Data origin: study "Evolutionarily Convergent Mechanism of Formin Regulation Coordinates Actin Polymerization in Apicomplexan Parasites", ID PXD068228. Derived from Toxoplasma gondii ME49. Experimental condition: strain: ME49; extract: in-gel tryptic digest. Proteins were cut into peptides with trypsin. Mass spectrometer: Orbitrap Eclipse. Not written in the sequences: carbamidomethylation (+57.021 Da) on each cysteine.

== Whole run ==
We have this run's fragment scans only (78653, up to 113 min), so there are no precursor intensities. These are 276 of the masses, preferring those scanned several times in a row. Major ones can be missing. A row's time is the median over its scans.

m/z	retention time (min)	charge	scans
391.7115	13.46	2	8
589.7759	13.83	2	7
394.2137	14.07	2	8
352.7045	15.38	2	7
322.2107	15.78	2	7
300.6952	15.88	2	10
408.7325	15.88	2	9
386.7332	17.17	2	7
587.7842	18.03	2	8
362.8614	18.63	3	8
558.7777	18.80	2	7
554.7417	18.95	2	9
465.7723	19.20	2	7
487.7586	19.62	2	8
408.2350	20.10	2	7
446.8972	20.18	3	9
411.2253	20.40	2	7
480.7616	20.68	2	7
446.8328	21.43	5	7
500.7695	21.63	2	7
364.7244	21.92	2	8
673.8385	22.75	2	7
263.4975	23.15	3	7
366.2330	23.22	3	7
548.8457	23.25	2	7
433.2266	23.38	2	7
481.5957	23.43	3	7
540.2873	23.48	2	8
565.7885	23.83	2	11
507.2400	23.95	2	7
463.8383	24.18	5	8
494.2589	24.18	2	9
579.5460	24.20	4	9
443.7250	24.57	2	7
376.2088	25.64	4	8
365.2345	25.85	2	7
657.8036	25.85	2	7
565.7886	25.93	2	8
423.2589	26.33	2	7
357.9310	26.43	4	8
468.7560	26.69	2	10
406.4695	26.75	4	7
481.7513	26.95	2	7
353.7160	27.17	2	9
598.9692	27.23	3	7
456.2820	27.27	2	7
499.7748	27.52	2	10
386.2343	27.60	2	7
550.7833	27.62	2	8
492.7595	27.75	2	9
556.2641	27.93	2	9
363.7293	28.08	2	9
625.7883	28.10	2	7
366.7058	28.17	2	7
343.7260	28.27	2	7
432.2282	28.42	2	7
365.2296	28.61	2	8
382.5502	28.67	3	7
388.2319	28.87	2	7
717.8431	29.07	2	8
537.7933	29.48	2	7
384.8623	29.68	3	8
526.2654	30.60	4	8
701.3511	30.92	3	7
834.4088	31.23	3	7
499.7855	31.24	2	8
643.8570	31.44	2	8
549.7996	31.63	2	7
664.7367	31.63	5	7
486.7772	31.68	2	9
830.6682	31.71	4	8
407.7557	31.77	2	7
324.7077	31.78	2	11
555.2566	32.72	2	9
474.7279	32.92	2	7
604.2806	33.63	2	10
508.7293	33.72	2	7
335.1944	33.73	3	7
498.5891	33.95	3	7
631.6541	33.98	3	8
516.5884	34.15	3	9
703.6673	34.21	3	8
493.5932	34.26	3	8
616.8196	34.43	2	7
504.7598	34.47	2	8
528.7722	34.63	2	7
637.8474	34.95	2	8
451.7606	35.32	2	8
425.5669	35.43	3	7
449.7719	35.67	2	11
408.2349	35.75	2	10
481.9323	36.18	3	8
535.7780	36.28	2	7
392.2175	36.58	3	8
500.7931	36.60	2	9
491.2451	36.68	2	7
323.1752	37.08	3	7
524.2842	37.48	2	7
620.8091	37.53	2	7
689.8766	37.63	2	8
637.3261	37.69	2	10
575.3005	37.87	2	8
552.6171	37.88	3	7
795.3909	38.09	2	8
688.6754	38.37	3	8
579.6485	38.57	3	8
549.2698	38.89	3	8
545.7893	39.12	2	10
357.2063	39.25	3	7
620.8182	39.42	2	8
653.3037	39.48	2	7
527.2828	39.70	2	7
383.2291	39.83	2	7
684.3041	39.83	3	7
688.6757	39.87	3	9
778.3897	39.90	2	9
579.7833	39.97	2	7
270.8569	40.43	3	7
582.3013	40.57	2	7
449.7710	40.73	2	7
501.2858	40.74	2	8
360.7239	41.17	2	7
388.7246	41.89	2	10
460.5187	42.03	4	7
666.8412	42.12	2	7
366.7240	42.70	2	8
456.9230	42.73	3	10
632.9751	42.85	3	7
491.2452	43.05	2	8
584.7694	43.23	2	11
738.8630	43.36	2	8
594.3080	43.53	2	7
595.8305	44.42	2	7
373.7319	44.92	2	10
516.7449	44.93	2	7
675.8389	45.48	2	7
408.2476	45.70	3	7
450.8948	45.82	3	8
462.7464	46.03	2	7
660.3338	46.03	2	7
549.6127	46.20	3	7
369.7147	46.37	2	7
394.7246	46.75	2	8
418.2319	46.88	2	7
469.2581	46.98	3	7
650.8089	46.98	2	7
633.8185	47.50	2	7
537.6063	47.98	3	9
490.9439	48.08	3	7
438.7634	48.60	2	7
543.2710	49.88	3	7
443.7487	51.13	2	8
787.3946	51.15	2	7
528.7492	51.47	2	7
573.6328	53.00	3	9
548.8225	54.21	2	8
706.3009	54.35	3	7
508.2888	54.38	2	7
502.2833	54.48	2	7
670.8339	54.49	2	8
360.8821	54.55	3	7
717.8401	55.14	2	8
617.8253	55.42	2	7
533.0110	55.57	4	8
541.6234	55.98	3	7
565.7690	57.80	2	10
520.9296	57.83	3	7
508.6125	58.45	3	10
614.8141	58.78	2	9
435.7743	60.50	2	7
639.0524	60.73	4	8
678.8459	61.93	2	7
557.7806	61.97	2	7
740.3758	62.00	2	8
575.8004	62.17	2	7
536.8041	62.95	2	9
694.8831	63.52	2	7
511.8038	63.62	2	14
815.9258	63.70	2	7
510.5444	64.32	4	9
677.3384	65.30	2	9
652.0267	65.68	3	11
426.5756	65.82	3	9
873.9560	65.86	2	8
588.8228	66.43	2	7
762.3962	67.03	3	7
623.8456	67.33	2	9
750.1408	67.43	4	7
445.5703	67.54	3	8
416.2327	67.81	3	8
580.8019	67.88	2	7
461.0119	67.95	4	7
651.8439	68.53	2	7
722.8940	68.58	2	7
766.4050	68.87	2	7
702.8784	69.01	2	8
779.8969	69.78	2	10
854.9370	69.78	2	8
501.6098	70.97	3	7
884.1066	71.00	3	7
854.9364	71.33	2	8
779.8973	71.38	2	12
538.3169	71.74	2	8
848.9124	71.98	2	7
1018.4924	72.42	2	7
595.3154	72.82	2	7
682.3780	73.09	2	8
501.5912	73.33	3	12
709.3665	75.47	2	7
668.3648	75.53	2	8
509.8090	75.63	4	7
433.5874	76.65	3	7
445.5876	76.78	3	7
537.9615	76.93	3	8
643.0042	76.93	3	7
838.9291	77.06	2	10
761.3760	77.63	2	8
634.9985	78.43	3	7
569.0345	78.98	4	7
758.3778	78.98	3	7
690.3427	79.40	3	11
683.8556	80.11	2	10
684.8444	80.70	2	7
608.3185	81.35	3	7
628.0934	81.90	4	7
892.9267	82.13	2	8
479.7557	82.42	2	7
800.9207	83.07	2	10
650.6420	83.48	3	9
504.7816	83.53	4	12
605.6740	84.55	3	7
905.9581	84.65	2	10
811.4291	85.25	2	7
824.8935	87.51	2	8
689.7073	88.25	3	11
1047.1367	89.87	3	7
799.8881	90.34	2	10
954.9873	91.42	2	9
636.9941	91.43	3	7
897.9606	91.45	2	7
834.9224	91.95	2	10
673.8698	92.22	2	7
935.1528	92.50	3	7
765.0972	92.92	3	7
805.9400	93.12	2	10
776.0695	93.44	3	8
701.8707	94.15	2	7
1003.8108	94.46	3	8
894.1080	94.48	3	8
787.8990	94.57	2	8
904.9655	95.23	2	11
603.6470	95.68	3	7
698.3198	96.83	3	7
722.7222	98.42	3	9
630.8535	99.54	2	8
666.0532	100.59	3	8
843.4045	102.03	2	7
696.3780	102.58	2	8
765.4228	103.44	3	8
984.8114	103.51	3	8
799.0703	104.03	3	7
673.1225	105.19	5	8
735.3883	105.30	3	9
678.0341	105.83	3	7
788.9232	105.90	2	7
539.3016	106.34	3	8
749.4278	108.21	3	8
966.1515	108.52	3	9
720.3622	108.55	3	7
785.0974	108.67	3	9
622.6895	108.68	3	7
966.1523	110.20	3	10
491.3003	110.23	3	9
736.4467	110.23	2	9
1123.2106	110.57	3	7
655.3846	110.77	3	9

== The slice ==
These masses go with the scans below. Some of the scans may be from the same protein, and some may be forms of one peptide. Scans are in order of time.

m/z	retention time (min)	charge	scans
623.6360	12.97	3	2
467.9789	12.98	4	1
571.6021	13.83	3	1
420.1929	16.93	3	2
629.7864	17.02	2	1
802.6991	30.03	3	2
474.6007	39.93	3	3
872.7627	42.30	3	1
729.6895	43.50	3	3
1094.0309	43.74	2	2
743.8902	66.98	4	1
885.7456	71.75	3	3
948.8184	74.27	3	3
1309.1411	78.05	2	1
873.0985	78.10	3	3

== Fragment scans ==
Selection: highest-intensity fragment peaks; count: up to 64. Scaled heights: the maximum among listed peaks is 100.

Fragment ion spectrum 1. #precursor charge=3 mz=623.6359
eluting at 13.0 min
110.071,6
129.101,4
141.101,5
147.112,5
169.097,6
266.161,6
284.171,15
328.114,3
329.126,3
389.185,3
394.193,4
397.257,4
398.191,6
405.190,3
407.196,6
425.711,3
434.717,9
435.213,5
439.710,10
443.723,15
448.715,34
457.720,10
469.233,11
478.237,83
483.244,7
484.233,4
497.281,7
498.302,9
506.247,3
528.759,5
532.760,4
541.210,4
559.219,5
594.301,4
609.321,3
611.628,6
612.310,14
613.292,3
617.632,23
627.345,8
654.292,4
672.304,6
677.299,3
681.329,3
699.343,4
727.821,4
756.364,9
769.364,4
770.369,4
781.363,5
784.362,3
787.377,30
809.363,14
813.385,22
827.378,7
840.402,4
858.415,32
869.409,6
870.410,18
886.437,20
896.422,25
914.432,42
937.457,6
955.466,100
Candidates:
1. RKPDDSGGTPACETLHK	99%
Interpreted peaks:
m/z 147.112: y1
m/z 284.171: y2
m/z 397.257: y3
m/z 498.302: y4
m/z 627.345: y5
m/z 787.377: y6
m/z 394.193: y6²⁺
m/z 858.415: y7
m/z 955.466: y8
m/z 478.237: y8²⁺
m/z 528.759: y9²⁺
m/z 497.281: b4
m/z 612.310: b5
m/z 699.343: b6
m/z 756.364: b7
m/z 813.385: b8
m/z 407.196: b8²⁺
m/z 914.432: b9
m/z 457.720: b9²⁺
m/z 506.247: b10²⁺
m/z 129.101: y1-H2O
m/z 266.161: y2-H2O
m/z 769.364: y6-H2O
m/z 840.402: y7-H2O
m/z 937.457: y8-H2O
m/z 469.233: y8-H2O²⁺
m/z 594.301: b5-H2O
m/z 681.329: b6-H2O
m/z 398.191: b8-H2O²⁺
m/z 896.422: b9-H2O
m/z 448.715: b9-H2O²⁺
m/z 532.760: b11-H2O²⁺
m/z 677.299: b13-H2O²⁺
m/z 727.821: b14-H2O²⁺
m/z 784.362: b15-H2O²⁺
m/z 886.437: a9
m/z 617.632: p-H2O³⁺
m/z 141.101: internal PA-CO
m/z 169.097: internal PA
m/z 328.114: internal PDD
m/z 329.126: internal PAC
m/z 559.219: internal PACET
m/z 672.304: internal PACETL
m/z 110.071: immonium H

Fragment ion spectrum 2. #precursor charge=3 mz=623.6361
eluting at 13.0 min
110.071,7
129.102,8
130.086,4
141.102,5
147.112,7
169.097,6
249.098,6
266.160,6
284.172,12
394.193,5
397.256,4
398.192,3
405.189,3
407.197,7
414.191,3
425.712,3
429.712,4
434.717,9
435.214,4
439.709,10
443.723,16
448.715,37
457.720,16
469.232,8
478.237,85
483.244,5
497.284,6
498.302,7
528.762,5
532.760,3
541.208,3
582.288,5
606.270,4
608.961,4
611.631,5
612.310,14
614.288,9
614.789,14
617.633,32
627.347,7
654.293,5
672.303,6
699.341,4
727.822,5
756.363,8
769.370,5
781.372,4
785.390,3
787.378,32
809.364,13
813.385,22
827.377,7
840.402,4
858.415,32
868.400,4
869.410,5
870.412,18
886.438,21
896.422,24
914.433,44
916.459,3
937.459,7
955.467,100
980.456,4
Same precursor as scan 1 and at about the same time. Shared peaks include scan 1's y4, y5, y6, y6²⁺, y7, y8, y8²⁺ and y9²⁺.
Candidates:
1. RKPDDSGGTPACETLHK	99%
Interpreted peaks:
m/z 147.112: y1
m/z 284.172: y2
m/z 397.256: y3
m/z 498.302: y4
m/z 627.347: y5
m/z 787.378: y6
m/z 394.193: y6²⁺
m/z 858.415: y7
m/z 429.712: y7²⁺
m/z 955.467: y8
m/z 478.237: y8²⁺
m/z 528.762: y9²⁺
m/z 497.284: b4
m/z 612.310: b5
m/z 699.341: b6
m/z 756.363: b7
m/z 813.385: b8
m/z 407.197: b8²⁺
m/z 914.433: b9
m/z 457.720: b9²⁺
m/z 129.102: y1-H2O
m/z 130.086: y1-NH3
m/z 266.160: y2-H2O
m/z 769.370: y6-H2O
m/z 840.402: y7-H2O
m/z 937.459: y8-H2O
m/z 469.232: y8-H2O²⁺
m/z 398.192: b8-H2O²⁺
m/z 896.422: b9-H2O
m/z 448.715: b9-H2O²⁺
m/z 532.760: b11-H2O²⁺
m/z 727.822: b14-H2O²⁺
m/z 785.390: a8
m/z 886.438: a9
m/z 617.633: p-H2O³⁺
m/z 141.102: internal PA-CO
m/z 169.097: internal PA
m/z 672.303: internal PACETL
m/z 110.071: immonium H

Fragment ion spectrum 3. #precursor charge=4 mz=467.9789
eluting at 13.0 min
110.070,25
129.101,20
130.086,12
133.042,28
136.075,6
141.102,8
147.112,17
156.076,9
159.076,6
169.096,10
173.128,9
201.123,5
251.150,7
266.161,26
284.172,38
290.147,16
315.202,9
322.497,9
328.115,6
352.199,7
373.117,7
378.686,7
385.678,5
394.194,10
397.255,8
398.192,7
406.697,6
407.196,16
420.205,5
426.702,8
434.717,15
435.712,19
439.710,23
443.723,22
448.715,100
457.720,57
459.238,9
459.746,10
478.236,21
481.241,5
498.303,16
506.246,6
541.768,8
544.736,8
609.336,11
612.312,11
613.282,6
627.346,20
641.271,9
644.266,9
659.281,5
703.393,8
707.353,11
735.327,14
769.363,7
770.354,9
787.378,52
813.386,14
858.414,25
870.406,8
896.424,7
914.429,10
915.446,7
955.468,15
The same neutral mass as scan 2, in a different charge state and at about the same time. Recurring here: scan 2's y3, y4, y5, y6, y6²⁺, y7, y8 and y8²⁺.
Candidates:
1. RKPDDSGGTPACETLHK	99%
Interpreted peaks:
m/z 147.112: y1
m/z 284.172: y2
m/z 397.255: y3
m/z 498.303: y4
m/z 627.346: y5
m/z 787.378: y6
m/z 394.194: y6²⁺
m/z 858.414: y7
m/z 955.468: y8
m/z 478.236: y8²⁺
m/z 612.312: b5
m/z 378.686: b7²⁺
m/z 813.386: b8
m/z 407.196: b8²⁺
m/z 914.429: b9
m/z 457.720: b9²⁺
m/z 506.246: b10²⁺
m/z 541.768: b11²⁺
m/z 129.101: y1-H2O
m/z 130.086: y1-NH3
m/z 266.161: y2-H2O
m/z 609.336: y5-H2O
m/z 769.363: y6-H2O
m/z 770.354: y6-NH3
m/z 385.678: y6-NH3²⁺
m/z 735.327: y14-H2O²⁺
m/z 398.192: b8-H2O²⁺
m/z 896.424: b9-H2O
m/z 448.715: b9-H2O²⁺
m/z 141.102: internal PA-CO
m/z 159.076: internal GT
m/z 169.096: internal PA
m/z 251.150: internal LH
m/z 328.115: internal PDD
m/z 352.199: internal TLH
m/z 481.241: internal ETLH
m/z 110.070: immonium H
m/z 133.042: immonium C(cam)

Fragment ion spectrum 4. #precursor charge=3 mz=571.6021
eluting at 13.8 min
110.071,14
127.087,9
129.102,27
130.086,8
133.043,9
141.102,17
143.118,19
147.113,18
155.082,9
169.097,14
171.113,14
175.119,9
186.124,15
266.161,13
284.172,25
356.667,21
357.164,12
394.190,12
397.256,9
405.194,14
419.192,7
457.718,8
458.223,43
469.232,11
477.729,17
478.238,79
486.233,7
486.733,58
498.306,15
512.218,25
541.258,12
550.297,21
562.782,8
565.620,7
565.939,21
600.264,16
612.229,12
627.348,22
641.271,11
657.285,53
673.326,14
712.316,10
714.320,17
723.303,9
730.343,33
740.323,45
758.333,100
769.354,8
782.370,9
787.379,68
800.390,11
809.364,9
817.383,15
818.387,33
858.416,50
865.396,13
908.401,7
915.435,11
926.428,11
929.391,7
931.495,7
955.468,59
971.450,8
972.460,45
Compared with scan 1, the neutral mass is about 156.10 Da lighter. Shared peaks include scan 1's y3, y4, y5, y6, y6²⁺, y7, y8 and y8²⁺. Shifted by that mass: that scan's b7 to 600.264 (b6 here), b8 to 657.285 (b7 here), b9 to 758.333 (b8 here).
Candidates:
1. KPDDSGGTPACETLHK	99%
Interpreted peaks:
m/z 147.113: y1
m/z 284.172: y2
m/z 397.256: y3
m/z 498.306: y4
m/z 627.348: y5
m/z 787.379: y6
m/z 394.190: y6²⁺
m/z 858.416: y7
m/z 955.468: y8
m/z 478.238: y8²⁺
m/z 600.264: b6
m/z 657.285: b7
m/z 758.333: b8
m/z 926.428: b10
m/z 129.102: y1-H2O
m/z 130.086: y1-NH3
m/z 266.161: y2-H2O
m/z 469.232: y8-H2O²⁺
m/z 740.323: b8-H2O
m/z 419.192: b9-H2O²⁺
m/z 730.343: a8
m/z 141.102: internal PA-CO
m/z 169.097: internal PA
m/z 110.071: immonium H
m/z 133.043: immonium C(cam)

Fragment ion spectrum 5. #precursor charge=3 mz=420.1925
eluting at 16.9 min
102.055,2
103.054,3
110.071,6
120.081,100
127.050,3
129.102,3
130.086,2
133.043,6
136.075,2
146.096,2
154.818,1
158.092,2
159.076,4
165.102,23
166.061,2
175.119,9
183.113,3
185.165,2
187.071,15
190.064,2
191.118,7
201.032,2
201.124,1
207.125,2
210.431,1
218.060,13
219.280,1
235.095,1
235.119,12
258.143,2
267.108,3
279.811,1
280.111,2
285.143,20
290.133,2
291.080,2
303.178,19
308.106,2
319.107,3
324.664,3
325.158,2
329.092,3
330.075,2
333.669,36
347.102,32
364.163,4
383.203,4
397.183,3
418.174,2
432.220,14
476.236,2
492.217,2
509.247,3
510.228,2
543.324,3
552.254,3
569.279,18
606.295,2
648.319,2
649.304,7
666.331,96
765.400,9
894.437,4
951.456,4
Candidates:
1. FCGEVPHEQR	99%
Interpreted peaks:
m/z 175.119: y1
m/z 303.178: y2
m/z 432.220: y3
m/z 569.279: y4
m/z 285.143: y4²⁺
m/z 666.331: y5
m/z 333.669: y5²⁺
m/z 765.400: y6
m/z 383.203: y6²⁺
m/z 894.437: y7
m/z 951.456: y8
m/z 476.236: y8²⁺
m/z 308.106: b2
m/z 158.092: y1-NH3
m/z 552.254: y4-NH3
m/z 648.319: y5-H2O
m/z 649.304: y5-NH3
m/z 324.664: y5-H2O²⁺
m/z 325.158: y5-NH3²⁺
m/z 280.111: a2
m/z 159.076: internal GE-CO
m/z 187.071: internal GE
m/z 190.064: internal CG-CO
m/z 207.125: internal PH-CO
m/z 218.060: internal CG
m/z 235.119: internal PH
m/z 267.108: internal HE
m/z 329.092: internal CGE-H2O
m/z 347.102: internal CGE
m/z 364.163: internal PHE
m/z 492.217: internal PHEQ
m/z 102.055: immonium E
m/z 110.071: immonium H
m/z 120.081: immonium F
m/z 133.043: immonium C(cam)

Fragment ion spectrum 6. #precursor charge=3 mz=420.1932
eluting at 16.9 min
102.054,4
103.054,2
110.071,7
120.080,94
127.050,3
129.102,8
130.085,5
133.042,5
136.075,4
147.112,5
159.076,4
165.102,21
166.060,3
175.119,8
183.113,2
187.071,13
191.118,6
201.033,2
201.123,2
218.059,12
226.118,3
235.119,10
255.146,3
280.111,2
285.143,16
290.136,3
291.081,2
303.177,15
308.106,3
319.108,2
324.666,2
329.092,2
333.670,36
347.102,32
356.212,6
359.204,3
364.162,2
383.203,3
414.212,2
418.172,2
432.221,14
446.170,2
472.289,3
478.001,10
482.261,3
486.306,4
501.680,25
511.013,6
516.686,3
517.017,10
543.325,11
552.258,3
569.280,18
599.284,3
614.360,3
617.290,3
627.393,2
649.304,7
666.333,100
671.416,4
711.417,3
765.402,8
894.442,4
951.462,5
Same precursor as scan 5 and at about the same time. Shared peaks include that scan's y4, y4²⁺, y5, y5²⁺, y6, y6²⁺, y7 and y8.
Candidates:
1. FCGEVPHEQR	99%
Interpreted peaks:
m/z 175.119: y1
m/z 303.177: y2
m/z 432.221: y3
m/z 569.280: y4
m/z 285.143: y4²⁺
m/z 666.333: y5
m/z 333.670: y5²⁺
m/z 765.402: y6
m/z 383.203: y6²⁺
m/z 894.442: y7
m/z 951.462: y8
m/z 308.106: b2
m/z 414.212: y3-H2O
m/z 552.258: y4-NH3
m/z 649.304: y5-NH3
m/z 324.666: y5-H2O²⁺
m/z 280.111: a2
m/z 159.076: internal GE-CO
m/z 187.071: internal GE
m/z 218.059: internal CG
m/z 235.119: internal PH
m/z 329.092: internal CGE-H2O
m/z 347.102: internal CGE
m/z 364.162: internal PHE
m/z 446.170: internal CGEV
m/z 102.054: immonium E
m/z 110.071: immonium H
m/z 120.080: immonium F
m/z 133.042: immonium C(cam)

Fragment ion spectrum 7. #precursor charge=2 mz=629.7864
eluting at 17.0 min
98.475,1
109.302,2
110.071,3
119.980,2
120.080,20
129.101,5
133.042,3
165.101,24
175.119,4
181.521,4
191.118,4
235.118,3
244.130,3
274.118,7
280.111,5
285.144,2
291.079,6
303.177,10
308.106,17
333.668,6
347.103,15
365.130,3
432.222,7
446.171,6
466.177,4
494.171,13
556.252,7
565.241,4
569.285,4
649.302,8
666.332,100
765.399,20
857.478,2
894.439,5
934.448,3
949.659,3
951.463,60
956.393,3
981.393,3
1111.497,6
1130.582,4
Same neutral mass as scan 6, in a different charge state and at about the same time. The peaks in common include that scan's y2, y3, y4, y5, y5²⁺, y6, y7 and y8.
Candidates:
1. FCGEVPHEQR	99%
Interpreted peaks:
m/z 175.119: y1
m/z 303.177: y2
m/z 432.222: y3
m/z 569.285: y4
m/z 666.332: y5
m/z 333.668: y5²⁺
m/z 765.399: y6
m/z 894.439: y7
m/z 951.463: y8
m/z 1111.497: y9
m/z 556.252: y9²⁺
m/z 308.106: b2
m/z 365.130: b3
m/z 494.171: b4
m/z 956.393: b8
m/z 649.302: y5-NH3
m/z 934.448: y8-NH3
m/z 280.111: a2
m/z 466.177: a4
m/z 235.118: internal PH
m/z 347.103: internal CGE
m/z 446.171: internal CGEV
m/z 110.071: immonium H
m/z 120.080: immonium F
m/z 133.042: immonium C(cam)

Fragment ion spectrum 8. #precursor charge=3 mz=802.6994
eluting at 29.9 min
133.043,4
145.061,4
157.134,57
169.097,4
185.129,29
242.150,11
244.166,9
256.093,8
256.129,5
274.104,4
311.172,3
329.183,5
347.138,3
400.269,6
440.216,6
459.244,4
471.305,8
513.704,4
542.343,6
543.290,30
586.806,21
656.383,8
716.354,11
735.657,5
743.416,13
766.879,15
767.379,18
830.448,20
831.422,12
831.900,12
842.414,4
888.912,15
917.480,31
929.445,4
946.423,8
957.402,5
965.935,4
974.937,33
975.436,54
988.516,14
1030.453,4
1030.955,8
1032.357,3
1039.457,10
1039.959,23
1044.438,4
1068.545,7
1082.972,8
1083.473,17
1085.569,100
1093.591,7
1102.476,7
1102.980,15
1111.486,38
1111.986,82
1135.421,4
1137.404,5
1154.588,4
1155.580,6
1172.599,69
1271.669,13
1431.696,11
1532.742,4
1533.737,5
Candidates:
1. ALGSEGDDETCVSPASSSNAARPK	99%
Interpreted peaks:
m/z 244.166: y2
m/z 400.269: y3
m/z 471.305: y4
m/z 542.343: y5
m/z 656.383: y6
m/z 743.416: y7
m/z 830.448: y8
m/z 917.480: y9
m/z 459.244: y9²⁺
m/z 988.516: y10
m/z 1085.569: y11
m/z 543.290: y11²⁺
m/z 1172.599: y12
m/z 586.806: y12²⁺
m/z 1271.669: y13
m/z 1431.696: y14
m/z 716.354: y14²⁺
m/z 1532.742: y15
m/z 766.879: y15²⁺
m/z 888.912: y17²⁺
m/z 946.423: y18²⁺
m/z 974.937: y19²⁺
m/z 1039.457: y20²⁺
m/z 1082.972: y21²⁺
m/z 1111.486: y22²⁺
m/z 185.129: b2
m/z 242.150: b3
m/z 329.183: b4
m/z 1135.421: b11
m/z 1068.545: y11-NH3
m/z 1154.588: y12-H2O
m/z 1155.580: y12-NH3
m/z 965.935: y19-H2O²⁺
m/z 1030.453: y20-H2O²⁺
m/z 1030.955: y20-NH3²⁺
m/z 1102.476: y22-H2O²⁺
m/z 1102.980: y22-NH3²⁺
m/z 311.172: b4-H2O
m/z 440.216: b5-H2O
m/z 157.134: a2
m/z 145.061: internal GS
m/z 169.097: internal PA
m/z 256.093: internal GSE-H2O
m/z 256.129: internal SPA
m/z 274.104: internal GSE
m/z 347.138: internal CVS
m/z 133.043: immonium C(cam)
m/z 767.379: y15²⁺ isotope
m/z 975.436: y19²⁺ isotope
m/z 1039.959: y20²⁺ isotope
m/z 1083.473: y21²⁺ isotope
m/z 1111.986: y22²⁺ isotope
m/z 1533.737: y15 isotope

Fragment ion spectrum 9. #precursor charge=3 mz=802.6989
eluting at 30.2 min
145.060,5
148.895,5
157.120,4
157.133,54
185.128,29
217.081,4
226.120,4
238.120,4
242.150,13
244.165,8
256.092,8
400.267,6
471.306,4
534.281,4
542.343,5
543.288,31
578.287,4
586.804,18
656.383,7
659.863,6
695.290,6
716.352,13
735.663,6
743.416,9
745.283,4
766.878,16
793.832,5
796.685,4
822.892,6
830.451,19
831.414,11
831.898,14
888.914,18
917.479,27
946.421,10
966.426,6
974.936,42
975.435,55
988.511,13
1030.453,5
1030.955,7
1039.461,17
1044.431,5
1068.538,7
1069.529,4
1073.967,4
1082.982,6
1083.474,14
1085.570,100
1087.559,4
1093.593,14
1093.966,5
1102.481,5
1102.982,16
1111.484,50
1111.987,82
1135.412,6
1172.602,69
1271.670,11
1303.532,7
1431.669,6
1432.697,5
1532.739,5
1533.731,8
Same precursor as scan 8 and at about the same time. Shared peaks include scan 8's y15, y15²⁺, y17²⁺, y18²⁺, y19²⁺, y20²⁺, y21²⁺ and y22²⁺.
Candidates:
1. ALGSEGDDETCVSPASSSNAARPK	99%
Interpreted peaks:
m/z 244.165: y2
m/z 400.267: y3
m/z 471.306: y4
m/z 542.343: y5
m/z 656.383: y6
m/z 743.416: y7
m/z 830.451: y8
m/z 917.479: y9
m/z 988.511: y10
m/z 1085.570: y11
m/z 543.288: y11²⁺
m/z 1172.602: y12
m/z 586.804: y12²⁺
m/z 1271.670: y13
m/z 716.352: y14²⁺
m/z 1532.739: y15
m/z 766.878: y15²⁺
m/z 888.914: y17²⁺
m/z 946.421: y18²⁺
m/z 974.936: y19²⁺
m/z 1039.461: y20²⁺
m/z 1082.982: y21²⁺
m/z 1111.484: y22²⁺
m/z 185.128: b2
m/z 242.150: b3
m/z 1135.412: b11
m/z 1068.538: y11-NH3
m/z 534.281: y11-H2O²⁺
m/z 578.287: y12-NH3²⁺
m/z 822.892: y16-NH3²⁺
m/z 966.426: y19-NH3²⁺
m/z 1030.453: y20-H2O²⁺
m/z 1030.955: y20-NH3²⁺
m/z 1073.967: y21-H2O²⁺
m/z 1102.481: y22-H2O²⁺
m/z 1102.982: y22-NH3²⁺
m/z 157.133: a2
m/z 145.060: internal GS
m/z 217.081: internal SE
m/z 975.435: y19²⁺ isotope
m/z 1083.474: y21²⁺ isotope
m/z 1111.987: y22²⁺ isotope
m/z 1533.731: y15 isotope

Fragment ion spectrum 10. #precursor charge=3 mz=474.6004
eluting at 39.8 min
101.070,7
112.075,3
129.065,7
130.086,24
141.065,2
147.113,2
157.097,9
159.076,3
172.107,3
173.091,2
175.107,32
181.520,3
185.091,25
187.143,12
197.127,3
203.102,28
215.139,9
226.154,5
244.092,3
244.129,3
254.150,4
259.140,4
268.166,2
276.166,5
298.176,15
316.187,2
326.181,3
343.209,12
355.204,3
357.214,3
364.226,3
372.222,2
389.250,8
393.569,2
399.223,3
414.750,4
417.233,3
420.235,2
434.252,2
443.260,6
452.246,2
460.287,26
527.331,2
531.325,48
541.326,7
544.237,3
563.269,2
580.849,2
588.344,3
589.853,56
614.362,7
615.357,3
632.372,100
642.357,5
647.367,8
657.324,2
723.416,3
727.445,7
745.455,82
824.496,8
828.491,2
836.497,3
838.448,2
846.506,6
Candidates:
1. GADPTRPISALPAR	99%
Interpreted peaks:
m/z 343.209: y3
m/z 172.107: y3²⁺
m/z 527.331: y5
m/z 614.362: y6
m/z 727.445: y7
m/z 364.226: y7²⁺
m/z 824.496: y8
m/z 541.326: y10²⁺
m/z 589.853: y11²⁺
m/z 393.569: y11³⁺
m/z 647.367: y12²⁺
m/z 129.065: b2
m/z 244.092: b3
m/z 326.181: y3-NH3
m/z 580.849: y11-H2O²⁺
m/z 101.070: a2
m/z 298.176: internal PIS

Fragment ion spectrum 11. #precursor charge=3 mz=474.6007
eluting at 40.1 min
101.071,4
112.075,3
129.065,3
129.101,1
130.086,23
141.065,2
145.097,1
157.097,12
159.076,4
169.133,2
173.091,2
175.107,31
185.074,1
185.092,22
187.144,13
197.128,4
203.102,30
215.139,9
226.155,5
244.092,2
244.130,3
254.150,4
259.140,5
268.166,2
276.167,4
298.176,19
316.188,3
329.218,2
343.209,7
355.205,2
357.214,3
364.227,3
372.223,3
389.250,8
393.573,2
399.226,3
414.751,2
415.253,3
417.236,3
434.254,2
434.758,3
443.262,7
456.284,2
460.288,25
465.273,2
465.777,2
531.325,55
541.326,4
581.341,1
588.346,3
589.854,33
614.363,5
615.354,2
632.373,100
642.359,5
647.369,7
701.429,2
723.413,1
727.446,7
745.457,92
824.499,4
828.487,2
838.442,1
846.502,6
The same precursor as scan 10 and at about the same time. Shared peaks include that scan's y6, y7, y7²⁺, y8, y10²⁺, y11²⁺, y11³⁺ and y12²⁺.
Candidates:
1. GADPTRPISALPAR	90%
Interpreted peaks:
m/z 343.209: y3
m/z 614.363: y6
m/z 727.446: y7
m/z 364.227: y7²⁺
m/z 824.499: y8
m/z 541.326: y10²⁺
m/z 589.854: y11²⁺
m/z 393.573: y11³⁺
m/z 647.369: y12²⁺
m/z 129.065: b2
m/z 244.092: b3
m/z 581.341: y11-NH3²⁺
m/z 101.071: a2

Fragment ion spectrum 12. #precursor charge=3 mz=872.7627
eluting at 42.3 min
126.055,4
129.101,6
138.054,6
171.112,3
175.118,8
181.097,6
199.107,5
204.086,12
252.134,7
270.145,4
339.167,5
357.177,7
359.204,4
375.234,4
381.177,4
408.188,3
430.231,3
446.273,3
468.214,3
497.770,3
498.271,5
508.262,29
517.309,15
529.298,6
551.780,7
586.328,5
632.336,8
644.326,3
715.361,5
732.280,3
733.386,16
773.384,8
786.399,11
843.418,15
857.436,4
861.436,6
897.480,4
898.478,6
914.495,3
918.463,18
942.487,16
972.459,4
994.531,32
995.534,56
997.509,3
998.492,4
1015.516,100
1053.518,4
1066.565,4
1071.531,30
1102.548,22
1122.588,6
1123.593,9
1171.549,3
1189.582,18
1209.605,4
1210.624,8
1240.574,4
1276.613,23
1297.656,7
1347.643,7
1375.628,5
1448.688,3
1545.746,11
Candidates:
1. VDSKVDAAGVEPTASSSPGQTDAATVR	99%
Interpreted peaks:
m/z 175.118: y1
m/z 375.234: y3
m/z 446.273: y4
m/z 517.309: y5
m/z 632.336: y6
m/z 733.386: y7
m/z 861.436: y8
m/z 918.463: y9
m/z 1015.516: y10
m/z 508.262: y10²⁺
m/z 1102.548: y11
m/z 551.780: y11²⁺
m/z 1189.582: y12
m/z 1276.613: y13
m/z 1347.643: y14
m/z 1448.688: y15
m/z 1545.746: y16
m/z 773.384: y16²⁺
m/z 430.231: b4
m/z 529.298: b5
m/z 644.326: b6
m/z 715.361: b7
m/z 786.399: b8
m/z 843.418: b9
m/z 942.487: b10
m/z 1071.531: b11
m/z 997.509: y10-H2O
m/z 998.492: y10-NH3
m/z 1053.518: b11-H2O
m/z 914.495: a10
m/z 171.112: internal PT-CO
m/z 181.097: internal PT-H2O
m/z 199.107: internal PT
m/z 252.134: internal PTA-H2O
m/z 270.145: internal PTA
m/z 357.177: internal VDAA

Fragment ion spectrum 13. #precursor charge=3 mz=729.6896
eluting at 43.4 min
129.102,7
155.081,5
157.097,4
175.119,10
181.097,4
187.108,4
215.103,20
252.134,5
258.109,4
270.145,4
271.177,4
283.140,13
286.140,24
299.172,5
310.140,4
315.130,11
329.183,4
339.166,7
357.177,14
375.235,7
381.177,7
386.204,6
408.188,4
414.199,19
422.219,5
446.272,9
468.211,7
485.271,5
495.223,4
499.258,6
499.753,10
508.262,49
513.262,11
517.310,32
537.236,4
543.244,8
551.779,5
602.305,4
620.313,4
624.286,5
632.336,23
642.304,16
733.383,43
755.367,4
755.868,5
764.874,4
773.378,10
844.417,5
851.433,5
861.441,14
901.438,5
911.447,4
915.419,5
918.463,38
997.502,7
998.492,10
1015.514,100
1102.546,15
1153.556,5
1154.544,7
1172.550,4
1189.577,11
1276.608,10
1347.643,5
Against scan 12, this peptide measures about 429.22 Da lighter. The peaks in common include scan 12's y10, y10²⁺, y11, y11²⁺, y12, y13, y14 and y16²⁺. Moved by the same mass: that scan's b6 to 215.103 (b2 here), b7 to 286.140 (b3 here), b8 to 357.177 (b4 here), b9 to 414.199 (b5 here), b10 to 513.262 (b6 here).
Candidates:
1. VDAAGVEPTASSSPGQTDAATVR	99%
Interpreted peaks:
m/z 175.119: y1
m/z 375.235: y3
m/z 446.272: y4
m/z 517.310: y5
m/z 632.336: y6
m/z 733.383: y7
m/z 861.441: y8
m/z 918.463: y9
m/z 1015.514: y10
m/z 508.262: y10²⁺
m/z 1102.546: y11
m/z 551.779: y11²⁺
m/z 1189.577: y12
m/z 1276.608: y13
m/z 1347.643: y14
m/z 773.378: y16²⁺
m/z 215.103: b2
m/z 286.140: b3
m/z 357.177: b4
m/z 414.199: b5
m/z 513.262: b6
m/z 642.304: b7
m/z 911.447: b10
m/z 1172.550: b13
m/z 844.417: y8-NH3
m/z 422.219: y8-H2O²⁺
m/z 901.438: y9-NH3
m/z 997.502: y10-H2O
m/z 499.258: y10-H2O²⁺
m/z 499.753: y10-NH3²⁺
m/z 339.166: b4-H2O
m/z 187.108: a2
m/z 329.183: a4
m/z 386.204: a5
m/z 485.271: a6
m/z 129.102: internal GV-CO
m/z 155.081: internal PG
m/z 157.097: internal GV
m/z 252.134: internal PTA-H2O
m/z 258.109: internal DAA
m/z 270.145: internal PTA
m/z 283.140: internal PGQ
m/z 299.172: internal AAGV
m/z 315.130: internal DAAG

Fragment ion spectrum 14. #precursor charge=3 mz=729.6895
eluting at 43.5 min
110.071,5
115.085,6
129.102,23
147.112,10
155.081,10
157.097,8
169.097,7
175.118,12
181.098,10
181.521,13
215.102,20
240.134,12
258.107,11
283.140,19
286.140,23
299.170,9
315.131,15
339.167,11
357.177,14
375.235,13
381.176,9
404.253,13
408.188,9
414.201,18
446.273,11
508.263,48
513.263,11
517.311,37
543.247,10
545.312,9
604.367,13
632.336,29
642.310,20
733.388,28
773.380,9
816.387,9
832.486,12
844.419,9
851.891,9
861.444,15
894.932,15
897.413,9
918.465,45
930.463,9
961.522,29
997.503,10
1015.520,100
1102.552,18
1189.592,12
The same precursor as scan 13 and at about the same time. The peaks in common include that scan's y7, y8, y9, y10, y10²⁺, y11, y12 and y16²⁺.
Candidates:
1. VDAAGVEPTASSSPGQTDAATVR	99%
Interpreted peaks:
m/z 175.118: y1
m/z 375.235: y3
m/z 446.273: y4
m/z 517.311: y5
m/z 632.336: y6
m/z 733.388: y7
m/z 861.444: y8
m/z 918.465: y9
m/z 1015.520: y10
m/z 508.263: y10²⁺
m/z 1102.552: y11
m/z 1189.592: y12
m/z 773.380: y16²⁺
m/z 215.102: b2
m/z 286.140: b3
m/z 357.177: b4
m/z 414.201: b5
m/z 513.263: b6
m/z 642.310: b7
m/z 844.419: y8-NH3
m/z 997.503: y10-H2O
m/z 339.167: b4-H2O
m/z 129.102: internal GV-CO
m/z 155.081: internal PG
m/z 157.097: internal GV
m/z 258.107: internal DAA
m/z 283.140: internal PGQ
m/z 299.170: internal AAGV
m/z 315.131: internal DAAG

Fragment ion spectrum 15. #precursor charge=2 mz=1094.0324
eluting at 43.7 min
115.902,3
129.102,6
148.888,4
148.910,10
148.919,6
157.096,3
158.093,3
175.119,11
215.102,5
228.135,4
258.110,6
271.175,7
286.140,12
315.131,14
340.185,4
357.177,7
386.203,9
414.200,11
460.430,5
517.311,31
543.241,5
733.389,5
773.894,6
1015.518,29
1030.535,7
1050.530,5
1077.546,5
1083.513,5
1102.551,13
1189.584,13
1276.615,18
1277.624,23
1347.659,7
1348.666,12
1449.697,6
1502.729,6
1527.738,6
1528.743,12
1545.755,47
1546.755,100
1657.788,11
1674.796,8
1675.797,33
The same neutral mass as scan 13, in a different charge state and at about the same time. The peaks in common include that scan's y1, y5, y7, y10, y11, y12, y13 and y14.
Candidates:
1. VDAAGVEPTASSSPGQTDAATVR	99%
Interpreted peaks:
m/z 175.119: y1
m/z 517.311: y5
m/z 733.389: y7
m/z 1015.518: y10
m/z 1102.551: y11
m/z 1189.584: y12
m/z 1276.615: y13
m/z 1347.659: y14
m/z 1545.755: y16
m/z 1674.796: y17
m/z 215.102: b2
m/z 286.140: b3
m/z 357.177: b4
m/z 414.200: b5
m/z 158.093: y1-NH3
m/z 1527.738: y16-H2O
m/z 386.203: a5
m/z 129.102: internal GV-CO
m/z 157.096: internal GV
m/z 228.135: internal AGV
m/z 258.110: internal DAA
m/z 315.131: internal DAAG
m/z 1277.624: y13 isotope
m/z 1348.666: y14 isotope

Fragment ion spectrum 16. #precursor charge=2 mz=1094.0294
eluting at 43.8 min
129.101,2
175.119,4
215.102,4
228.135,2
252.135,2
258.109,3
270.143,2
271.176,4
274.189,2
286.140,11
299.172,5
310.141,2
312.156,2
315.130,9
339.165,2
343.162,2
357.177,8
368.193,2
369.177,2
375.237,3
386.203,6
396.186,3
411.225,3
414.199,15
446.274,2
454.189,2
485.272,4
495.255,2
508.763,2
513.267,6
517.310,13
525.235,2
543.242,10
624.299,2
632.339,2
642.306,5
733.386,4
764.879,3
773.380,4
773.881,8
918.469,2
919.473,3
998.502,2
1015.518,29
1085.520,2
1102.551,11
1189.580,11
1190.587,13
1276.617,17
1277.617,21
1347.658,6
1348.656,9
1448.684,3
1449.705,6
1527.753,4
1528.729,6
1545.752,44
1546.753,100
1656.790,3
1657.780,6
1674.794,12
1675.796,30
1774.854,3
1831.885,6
The same neutral mass as scan 14, at another charge and at about the same time. The peaks in common include scan 14's y5, y6, y7, y9, y10, y11, y12 and y16²⁺.
Candidates:
1. VDAAGVEPTASSSPGQTDAATVR	99%
Interpreted peaks:
m/z 175.119: y1
m/z 274.189: y2
m/z 375.237: y3
m/z 446.274: y4
m/z 517.310: y5
m/z 632.339: y6
m/z 733.386: y7
m/z 918.469: y9
m/z 1015.518: y10
m/z 1102.551: y11
m/z 1189.580: y12
m/z 1276.617: y13
m/z 1347.658: y14
m/z 1448.684: y15
m/z 1545.752: y16
m/z 773.380: y16²⁺
m/z 1674.794: y17
m/z 215.102: b2
m/z 286.140: b3
m/z 357.177: b4
m/z 414.199: b5
m/z 513.267: b6
m/z 642.306: b7
m/z 1085.520: b12
m/z 998.502: y10-NH3
m/z 1527.753: y16-H2O
m/z 1528.729: y16-NH3
m/z 1656.790: y17-H2O
m/z 1657.780: y17-NH3
m/z 339.165: b4-H2O
m/z 396.186: b5-H2O
m/z 495.255: b6-H2O
m/z 624.299: b7-H2O
m/z 386.203: a5
m/z 485.272: a6
m/z 228.135: internal AGV
m/z 252.135: internal PTA-H2O
m/z 258.109: internal DAA
m/z 270.143: internal PTA
m/z 299.172: internal AAGV
m/z 315.130: internal DAAG
m/z 773.881: y16²⁺ isotope
m/z 1190.587: y12 isotope
m/z 1277.617: y13 isotope
m/z 1348.656: y14 isotope

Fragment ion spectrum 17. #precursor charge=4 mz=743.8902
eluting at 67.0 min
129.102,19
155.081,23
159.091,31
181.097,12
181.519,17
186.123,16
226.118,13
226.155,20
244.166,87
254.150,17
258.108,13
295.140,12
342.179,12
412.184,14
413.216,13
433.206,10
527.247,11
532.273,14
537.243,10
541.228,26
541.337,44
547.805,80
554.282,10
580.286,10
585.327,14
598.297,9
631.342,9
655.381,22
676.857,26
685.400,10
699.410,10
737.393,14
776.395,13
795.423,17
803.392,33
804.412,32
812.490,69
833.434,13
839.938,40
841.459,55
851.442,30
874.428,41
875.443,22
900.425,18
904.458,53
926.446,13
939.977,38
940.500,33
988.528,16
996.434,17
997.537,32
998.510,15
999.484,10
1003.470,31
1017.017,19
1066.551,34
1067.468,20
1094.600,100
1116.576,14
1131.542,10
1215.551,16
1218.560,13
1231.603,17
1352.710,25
Candidates:
1. KVKVDEIPQGEEPTGAEAPGVWNPTVPK	99%
Interpreted peaks:
m/z 244.166: y2
m/z 541.337: y5
m/z 655.381: y6
m/z 841.459: y7
m/z 997.537: y9
m/z 875.443: y17²⁺
m/z 699.410: b6
m/z 812.490: b7
m/z 1352.710: b12
m/z 676.857: b12²⁺
m/z 804.412: b15²⁺
m/z 839.938: b16²⁺
m/z 904.458: b17²⁺
m/z 939.977: b18²⁺
m/z 1017.017: b20²⁺
m/z 1066.551: b21²⁺
m/z 129.102: y1-H2O
m/z 226.155: y2-H2O
m/z 795.423: b15-H2O²⁺
m/z 155.081: internal PG
m/z 226.118: internal PQ
m/z 254.150: internal PGV
m/z 258.108: internal GAE
m/z 412.184: internal PQGE
m/z 527.247: internal PTGAEA
m/z 541.228: internal PQGEE
m/z 159.091: immonium W

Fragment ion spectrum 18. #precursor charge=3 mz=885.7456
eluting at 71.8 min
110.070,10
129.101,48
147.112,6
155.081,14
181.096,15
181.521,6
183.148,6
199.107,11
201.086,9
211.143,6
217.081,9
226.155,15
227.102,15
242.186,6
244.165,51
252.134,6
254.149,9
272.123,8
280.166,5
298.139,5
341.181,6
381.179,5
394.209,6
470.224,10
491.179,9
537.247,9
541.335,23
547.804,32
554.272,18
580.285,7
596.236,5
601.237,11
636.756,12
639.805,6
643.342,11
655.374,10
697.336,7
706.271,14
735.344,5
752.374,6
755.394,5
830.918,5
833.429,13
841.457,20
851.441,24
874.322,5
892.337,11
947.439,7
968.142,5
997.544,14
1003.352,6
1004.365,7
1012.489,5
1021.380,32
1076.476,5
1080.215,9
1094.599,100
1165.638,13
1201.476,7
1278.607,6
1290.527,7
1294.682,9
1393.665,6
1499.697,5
Candidates:
1. VDEM[Oxidation]SQGEEPTAAEAPGVWNPTVPK	99%
Interpreted peaks:
m/z 147.112: y1
m/z 244.165: y2
m/z 541.335: y5
m/z 655.374: y6
m/z 841.457: y7
m/z 997.544: y9
m/z 1094.599: y10
m/z 547.804: y10²⁺
m/z 1165.638: y11
m/z 1294.682: y12
m/z 491.179: b4
m/z 706.271: b6
m/z 892.337: b8
m/z 1021.380: b9
m/z 1290.527: b12
m/z 129.101: y1-H2O
m/z 226.155: y2-H2O
m/z 874.322: b8-H2O
m/z 1201.476: b11-H2O
m/z 155.081: internal PG
m/z 181.096: internal PT-H2O
m/z 199.107: internal PT
m/z 201.086: internal AE
m/z 227.102: internal EP
m/z 254.149: internal PGV
m/z 272.123: internal AAE
m/z 298.139: internal EAP
m/z 341.181: internal PTAA
m/z 470.224: internal PTAAE
m/z 554.272: internal PGVWN

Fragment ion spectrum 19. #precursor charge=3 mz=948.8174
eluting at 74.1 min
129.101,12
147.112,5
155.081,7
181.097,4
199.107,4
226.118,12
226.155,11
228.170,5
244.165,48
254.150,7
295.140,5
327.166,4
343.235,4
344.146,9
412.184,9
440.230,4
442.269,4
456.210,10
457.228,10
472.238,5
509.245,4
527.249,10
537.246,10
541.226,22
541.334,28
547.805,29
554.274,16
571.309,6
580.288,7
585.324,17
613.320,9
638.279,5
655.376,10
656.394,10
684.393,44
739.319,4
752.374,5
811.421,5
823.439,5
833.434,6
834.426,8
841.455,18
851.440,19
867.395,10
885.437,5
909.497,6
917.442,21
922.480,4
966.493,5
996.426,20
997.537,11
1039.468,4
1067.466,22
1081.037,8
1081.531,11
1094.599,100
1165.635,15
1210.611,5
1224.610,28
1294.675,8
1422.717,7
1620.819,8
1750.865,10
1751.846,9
Compared with scan 17, this peptide measures about 128.10 Da lighter. Shared peaks include scan 17's y2, y5, y6, y7 and y9. Moved by the same mass: scan 17's b6 to 571.309 (b5 here), b7 to 684.393 (b6 here), b12 to 1224.610 (b11 here).
Candidates:
1. VKVDEIPQGEEPTGAEAPGVWNPTVPK	99%
Interpreted peaks:
m/z 147.112: y1
m/z 244.165: y2
m/z 343.235: y3
m/z 541.334: y5
m/z 655.376: y6
m/z 841.455: y7
m/z 997.537: y9
m/z 1094.599: y10
m/z 547.805: y10²⁺
m/z 1165.635: y11
m/z 1294.675: y12
m/z 1620.819: y16
m/z 1081.037: y21²⁺
m/z 228.170: b2
m/z 442.269: b4
m/z 571.309: b5
m/z 684.393: b6
m/z 909.497: b8
m/z 1224.610: b11
m/z 1422.717: b13
m/z 1750.865: b17
m/z 129.101: y1-H2O
m/z 226.155: y2-H2O
m/z 823.439: y7-H2O
m/z 554.274: b5-NH3
m/z 656.394: a6
m/z 155.081: internal PG
m/z 181.097: internal PT-H2O
m/z 199.107: internal PT
m/z 226.118: internal PQ
m/z 254.150: internal PGV
m/z 327.166: internal PTGA
m/z 344.146: internal VDE
m/z 412.184: internal PQGE
m/z 440.230: internal PGVW
m/z 456.210: internal PTGAE
m/z 457.228: internal VDEI
m/z 472.238: internal KVDE
m/z 527.249: internal PTGAEA
m/z 541.226: internal PQGEE
m/z 638.279: internal PQGEEP
m/z 1081.531: y21²⁺ isotope

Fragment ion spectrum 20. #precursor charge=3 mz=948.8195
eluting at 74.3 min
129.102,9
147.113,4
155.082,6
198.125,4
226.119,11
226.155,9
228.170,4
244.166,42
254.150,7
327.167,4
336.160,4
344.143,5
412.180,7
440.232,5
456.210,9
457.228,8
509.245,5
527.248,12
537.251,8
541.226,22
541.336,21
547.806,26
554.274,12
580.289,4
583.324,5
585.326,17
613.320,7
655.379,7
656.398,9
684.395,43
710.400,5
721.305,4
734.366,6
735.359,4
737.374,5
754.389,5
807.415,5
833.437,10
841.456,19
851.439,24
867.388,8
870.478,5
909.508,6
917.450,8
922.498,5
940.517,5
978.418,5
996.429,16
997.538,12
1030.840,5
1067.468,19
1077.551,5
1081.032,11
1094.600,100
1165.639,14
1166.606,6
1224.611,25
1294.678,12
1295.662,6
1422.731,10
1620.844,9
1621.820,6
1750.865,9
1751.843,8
Same precursor as scan 19 and at about the same time. Shared peaks include scan 19's y7, y9, y10, y10²⁺, y11, y12, y16 and y21²⁺.
Candidates:
1. VKVDEIPQGEEPTGAEAPGVWNPTVPK	99%
Interpreted peaks:
m/z 147.113: y1
m/z 244.166: y2
m/z 541.336: y5
m/z 655.379: y6
m/z 841.456: y7
m/z 940.517: y8
m/z 997.538: y9
m/z 1094.600: y10
m/z 547.806: y10²⁺
m/z 1165.639: y11
m/z 583.324: y11²⁺
m/z 1294.678: y12
m/z 1620.844: y16
m/z 1081.032: y21²⁺
m/z 228.170: b2
m/z 684.395: b6
m/z 909.508: b8
m/z 1224.611: b11
m/z 1422.731: b13
m/z 1750.865: b17
m/z 129.102: y1-H2O
m/z 226.155: y2-H2O
m/z 554.274: b5-NH3
m/z 1077.551: b10-H2O
m/z 656.398: a6
m/z 155.082: internal PG
m/z 198.125: internal PQ-CO
m/z 226.119: internal PQ
m/z 254.150: internal PGV
m/z 327.167: internal PTGA
m/z 344.143: internal VDE
m/z 440.232: internal PGVW
m/z 456.210: internal PTGAE
m/z 457.228: internal VDEI
m/z 527.248: internal PTGAEA
m/z 541.226: internal PQGEE

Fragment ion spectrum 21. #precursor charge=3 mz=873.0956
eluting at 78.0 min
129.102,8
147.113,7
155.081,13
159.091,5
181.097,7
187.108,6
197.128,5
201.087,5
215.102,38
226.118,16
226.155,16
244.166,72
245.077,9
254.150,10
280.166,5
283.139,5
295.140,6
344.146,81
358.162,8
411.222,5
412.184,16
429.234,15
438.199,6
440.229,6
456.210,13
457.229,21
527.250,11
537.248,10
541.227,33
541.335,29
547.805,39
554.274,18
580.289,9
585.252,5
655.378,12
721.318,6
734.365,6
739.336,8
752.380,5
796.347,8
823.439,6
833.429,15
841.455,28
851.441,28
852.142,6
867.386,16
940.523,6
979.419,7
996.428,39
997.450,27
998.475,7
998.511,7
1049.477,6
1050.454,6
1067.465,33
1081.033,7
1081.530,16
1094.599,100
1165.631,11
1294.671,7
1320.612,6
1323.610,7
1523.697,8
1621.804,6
Against scan 19, this peptide measures about 227.17 Da lighter. Recurring here: scan 19's y5, y6, y7, y10, y10²⁺, y11, y12 and y21²⁺. Shifted by that mass: scan 19's b4 to 215.102 (b2 here), b5 to 344.146 (b3 here), b6 to 457.229 (b4 here), b11 to 997.450 (b9 here), b17 to 1523.697 (b15 here).
Candidates:
1. VDEIPQGEEPTGAEAPGVWNPTVPK	99%
Interpreted peaks:
m/z 147.113: y1
m/z 244.166: y2
m/z 541.335: y5
m/z 655.378: y6
m/z 841.455: y7
m/z 940.523: y8
m/z 1094.599: y10
m/z 547.805: y10²⁺
m/z 1165.631: y11
m/z 1294.671: y12
m/z 1081.033: y21²⁺
m/z 215.102: b2
m/z 344.146: b3
m/z 457.229: b4
m/z 554.274: b5
m/z 997.450: b9
m/z 1323.610: b13
m/z 1523.697: b15
m/z 129.102: y1-H2O
m/z 226.155: y2-H2O
m/z 823.439: y7-H2O
m/z 187.108: a2
m/z 429.234: a4
m/z 155.081: internal PG
m/z 197.128: internal VP
m/z 201.087: internal AE
m/z 226.118: internal PQ
m/z 245.077: internal DE
m/z 254.150: internal PGV
m/z 283.139: internal PQG
m/z 358.162: internal DEI
m/z 412.184: internal PQGE
m/z 440.229: internal PGVW
m/z 456.210: internal PTGAE
m/z 527.250: internal PTGAEA
m/z 541.227: internal PQGEE
m/z 159.091: immonium W
m/z 1081.530: y21²⁺ isotope

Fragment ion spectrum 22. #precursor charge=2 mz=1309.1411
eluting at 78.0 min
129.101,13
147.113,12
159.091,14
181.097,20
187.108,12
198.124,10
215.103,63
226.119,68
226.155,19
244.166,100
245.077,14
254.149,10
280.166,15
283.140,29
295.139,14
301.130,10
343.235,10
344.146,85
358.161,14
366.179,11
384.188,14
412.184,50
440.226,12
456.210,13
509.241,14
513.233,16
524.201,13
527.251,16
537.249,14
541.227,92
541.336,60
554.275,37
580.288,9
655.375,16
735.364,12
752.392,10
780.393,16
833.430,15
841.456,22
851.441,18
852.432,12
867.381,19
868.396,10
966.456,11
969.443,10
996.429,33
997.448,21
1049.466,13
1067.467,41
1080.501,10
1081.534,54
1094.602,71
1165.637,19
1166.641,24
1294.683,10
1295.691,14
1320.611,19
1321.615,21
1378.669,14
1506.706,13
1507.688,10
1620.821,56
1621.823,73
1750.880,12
The same neutral mass as scan 21, at another charge and at about the same time. Shared peaks include that scan's y1, y2, y5, y6, y7, y10, y11 and y12.
Candidates:
1. VDEIPQGEEPTGAEAPGVWNPTVPK	99%
Interpreted peaks:
m/z 147.113: y1
m/z 244.166: y2
m/z 343.235: y3
m/z 541.336: y5
m/z 655.375: y6
m/z 841.456: y7
m/z 1094.602: y10
m/z 1165.637: y11
m/z 1294.683: y12
m/z 215.103: b2
m/z 344.146: b3
m/z 868.396: b8
m/z 997.448: b9
m/z 129.101: y1-H2O
m/z 226.155: y2-H2O
m/z 187.108: a2
m/z 226.119: internal APG
m/z 254.149: internal PGV
m/z 283.140: internal PQG
m/z 358.161: internal DEI
m/z 412.184: internal PQGE
m/z 440.226: internal PGVW
m/z 456.210: internal PTGAE
m/z 541.227: internal PQGEE
m/z 554.275: internal PGVWN
m/z 159.091: immonium W
m/z 1166.641: y11 isotope
m/z 1295.691: y12 isotope

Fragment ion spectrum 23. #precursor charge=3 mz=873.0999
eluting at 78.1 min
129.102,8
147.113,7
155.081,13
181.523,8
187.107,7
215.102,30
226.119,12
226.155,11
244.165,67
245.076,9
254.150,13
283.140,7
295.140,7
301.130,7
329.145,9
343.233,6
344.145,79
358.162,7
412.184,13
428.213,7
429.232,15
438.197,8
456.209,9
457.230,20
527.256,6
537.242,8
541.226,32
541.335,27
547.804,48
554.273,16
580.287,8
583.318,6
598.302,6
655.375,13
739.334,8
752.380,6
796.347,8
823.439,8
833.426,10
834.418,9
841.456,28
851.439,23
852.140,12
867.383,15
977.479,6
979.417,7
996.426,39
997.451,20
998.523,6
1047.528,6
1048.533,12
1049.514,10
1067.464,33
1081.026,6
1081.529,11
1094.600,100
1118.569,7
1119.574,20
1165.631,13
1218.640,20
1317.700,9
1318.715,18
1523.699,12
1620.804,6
The same neutral mass as scan 22, at another charge and at about the same time. The peaks in common include scan 22's y1, y2, y3, y5, y6, y7, y10 and y11.
Candidates:
1. VDEIPQGEEPTGAEAPGVWNPTVPK	99%
Interpreted peaks:
m/z 147.113: y1
m/z 244.165: y2
m/z 343.233: y3
m/z 541.335: y5
m/z 655.375: y6
m/z 841.456: y7
m/z 1094.600: y10
m/z 547.804: y10²⁺
m/z 1165.631: y11
m/z 583.318: y11²⁺
m/z 1081.026: y21²⁺
m/z 215.102: b2
m/z 344.145: b3
m/z 457.230: b4
m/z 554.273: b5
m/z 997.451: b9
m/z 1523.699: b15
m/z 129.102: y1-H2O
m/z 226.155: y2-H2O
m/z 823.439: y7-H2O
m/z 187.107: a2
m/z 429.232: a4
m/z 155.081: internal PG
m/z 226.119: internal PQ
m/z 245.076: internal DE
m/z 254.150: internal PGV
m/z 283.140: internal PQG
m/z 301.130: internal WN
m/z 358.162: internal DEI
m/z 412.184: internal PQGE
m/z 456.209: internal PTGAE
m/z 541.226: internal PQGEE
m/z 1081.529: y21²⁺ isotope
Apparently also in the isolation window: AGAEVVVASVEDTEIVR (2+), giving b4 329.145, b5 428.213, y9 1047.528, y10 1118.569

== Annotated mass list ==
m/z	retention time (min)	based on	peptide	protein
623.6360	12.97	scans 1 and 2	RKPDDSGGTPACETLHK	AT hook motif domain-containing protein (S8ESJ7)
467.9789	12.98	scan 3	RKPDDSGGTPACETLHK	AT hook motif domain-containing protein (S8ESJ7)
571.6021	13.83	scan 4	KPDDSGGTPACETLHK	AT hook motif domain-containing protein (S8ESJ7)
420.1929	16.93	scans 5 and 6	FCGEVPHEQR	AT hook motif domain-containing protein (S8ESJ7)
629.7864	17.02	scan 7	FCGEVPHEQR	AT hook motif domain-containing protein (S8ESJ7)
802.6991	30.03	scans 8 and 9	ALGSEGDDETCVSPASSSNAARPK	AT hook motif domain-containing protein (S8ESJ7)
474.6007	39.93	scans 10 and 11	GADPTRPISALPAR	AT hook motif domain-containing protein (S8ESJ7)
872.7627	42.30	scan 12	VDSKVDAAGVEPTASSSPGQTDAATVR	AT hook motif domain-containing protein (S8ESJ7)
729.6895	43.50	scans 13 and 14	VDAAGVEPTASSSPGQTDAATVR	AT hook motif domain-containing protein (S8ESJ7)
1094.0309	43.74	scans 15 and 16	VDAAGVEPTASSSPGQTDAATVR	AT hook motif domain-containing protein (S8ESJ7)
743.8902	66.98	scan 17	KVKVDEIPQGEEPTGAEAPGVWNPTVPK	AT hook motif domain-containing protein (S8ESJ7)
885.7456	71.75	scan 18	VDEM[Oxidation]SQGEEPTAAEAPGVWNPTVPK	AT hook motif domain-containing protein (S8ESJ7)
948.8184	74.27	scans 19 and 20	VKVDEIPQGEEPTGAEAPGVWNPTVPK	AT hook motif domain-containing protein (S8ESJ7)
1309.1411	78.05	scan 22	VDEIPQGEEPTGAEAPGVWNPTVPK	AT hook motif domain-containing protein (S8ESJ7)
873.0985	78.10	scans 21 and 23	VDEIPQGEEPTGAEAPGVWNPTVPK	AT hook motif domain-containing protein (S8ESJ7)

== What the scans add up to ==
- Scans 1, 2, 3, 4, 5, 6, 7, 8, 9, 10, 11, 12, 13, 14, 15, 16, 17, 18, 19, 20, 21, 22 and 23: 11 peptides of AT hook motif domain-containing protein (TGME49_278750, S8ESJ7). These scans cover residues 14-27, 77-100, 107-133, 138-164, 252-279 and 360-384 of its 599 residues.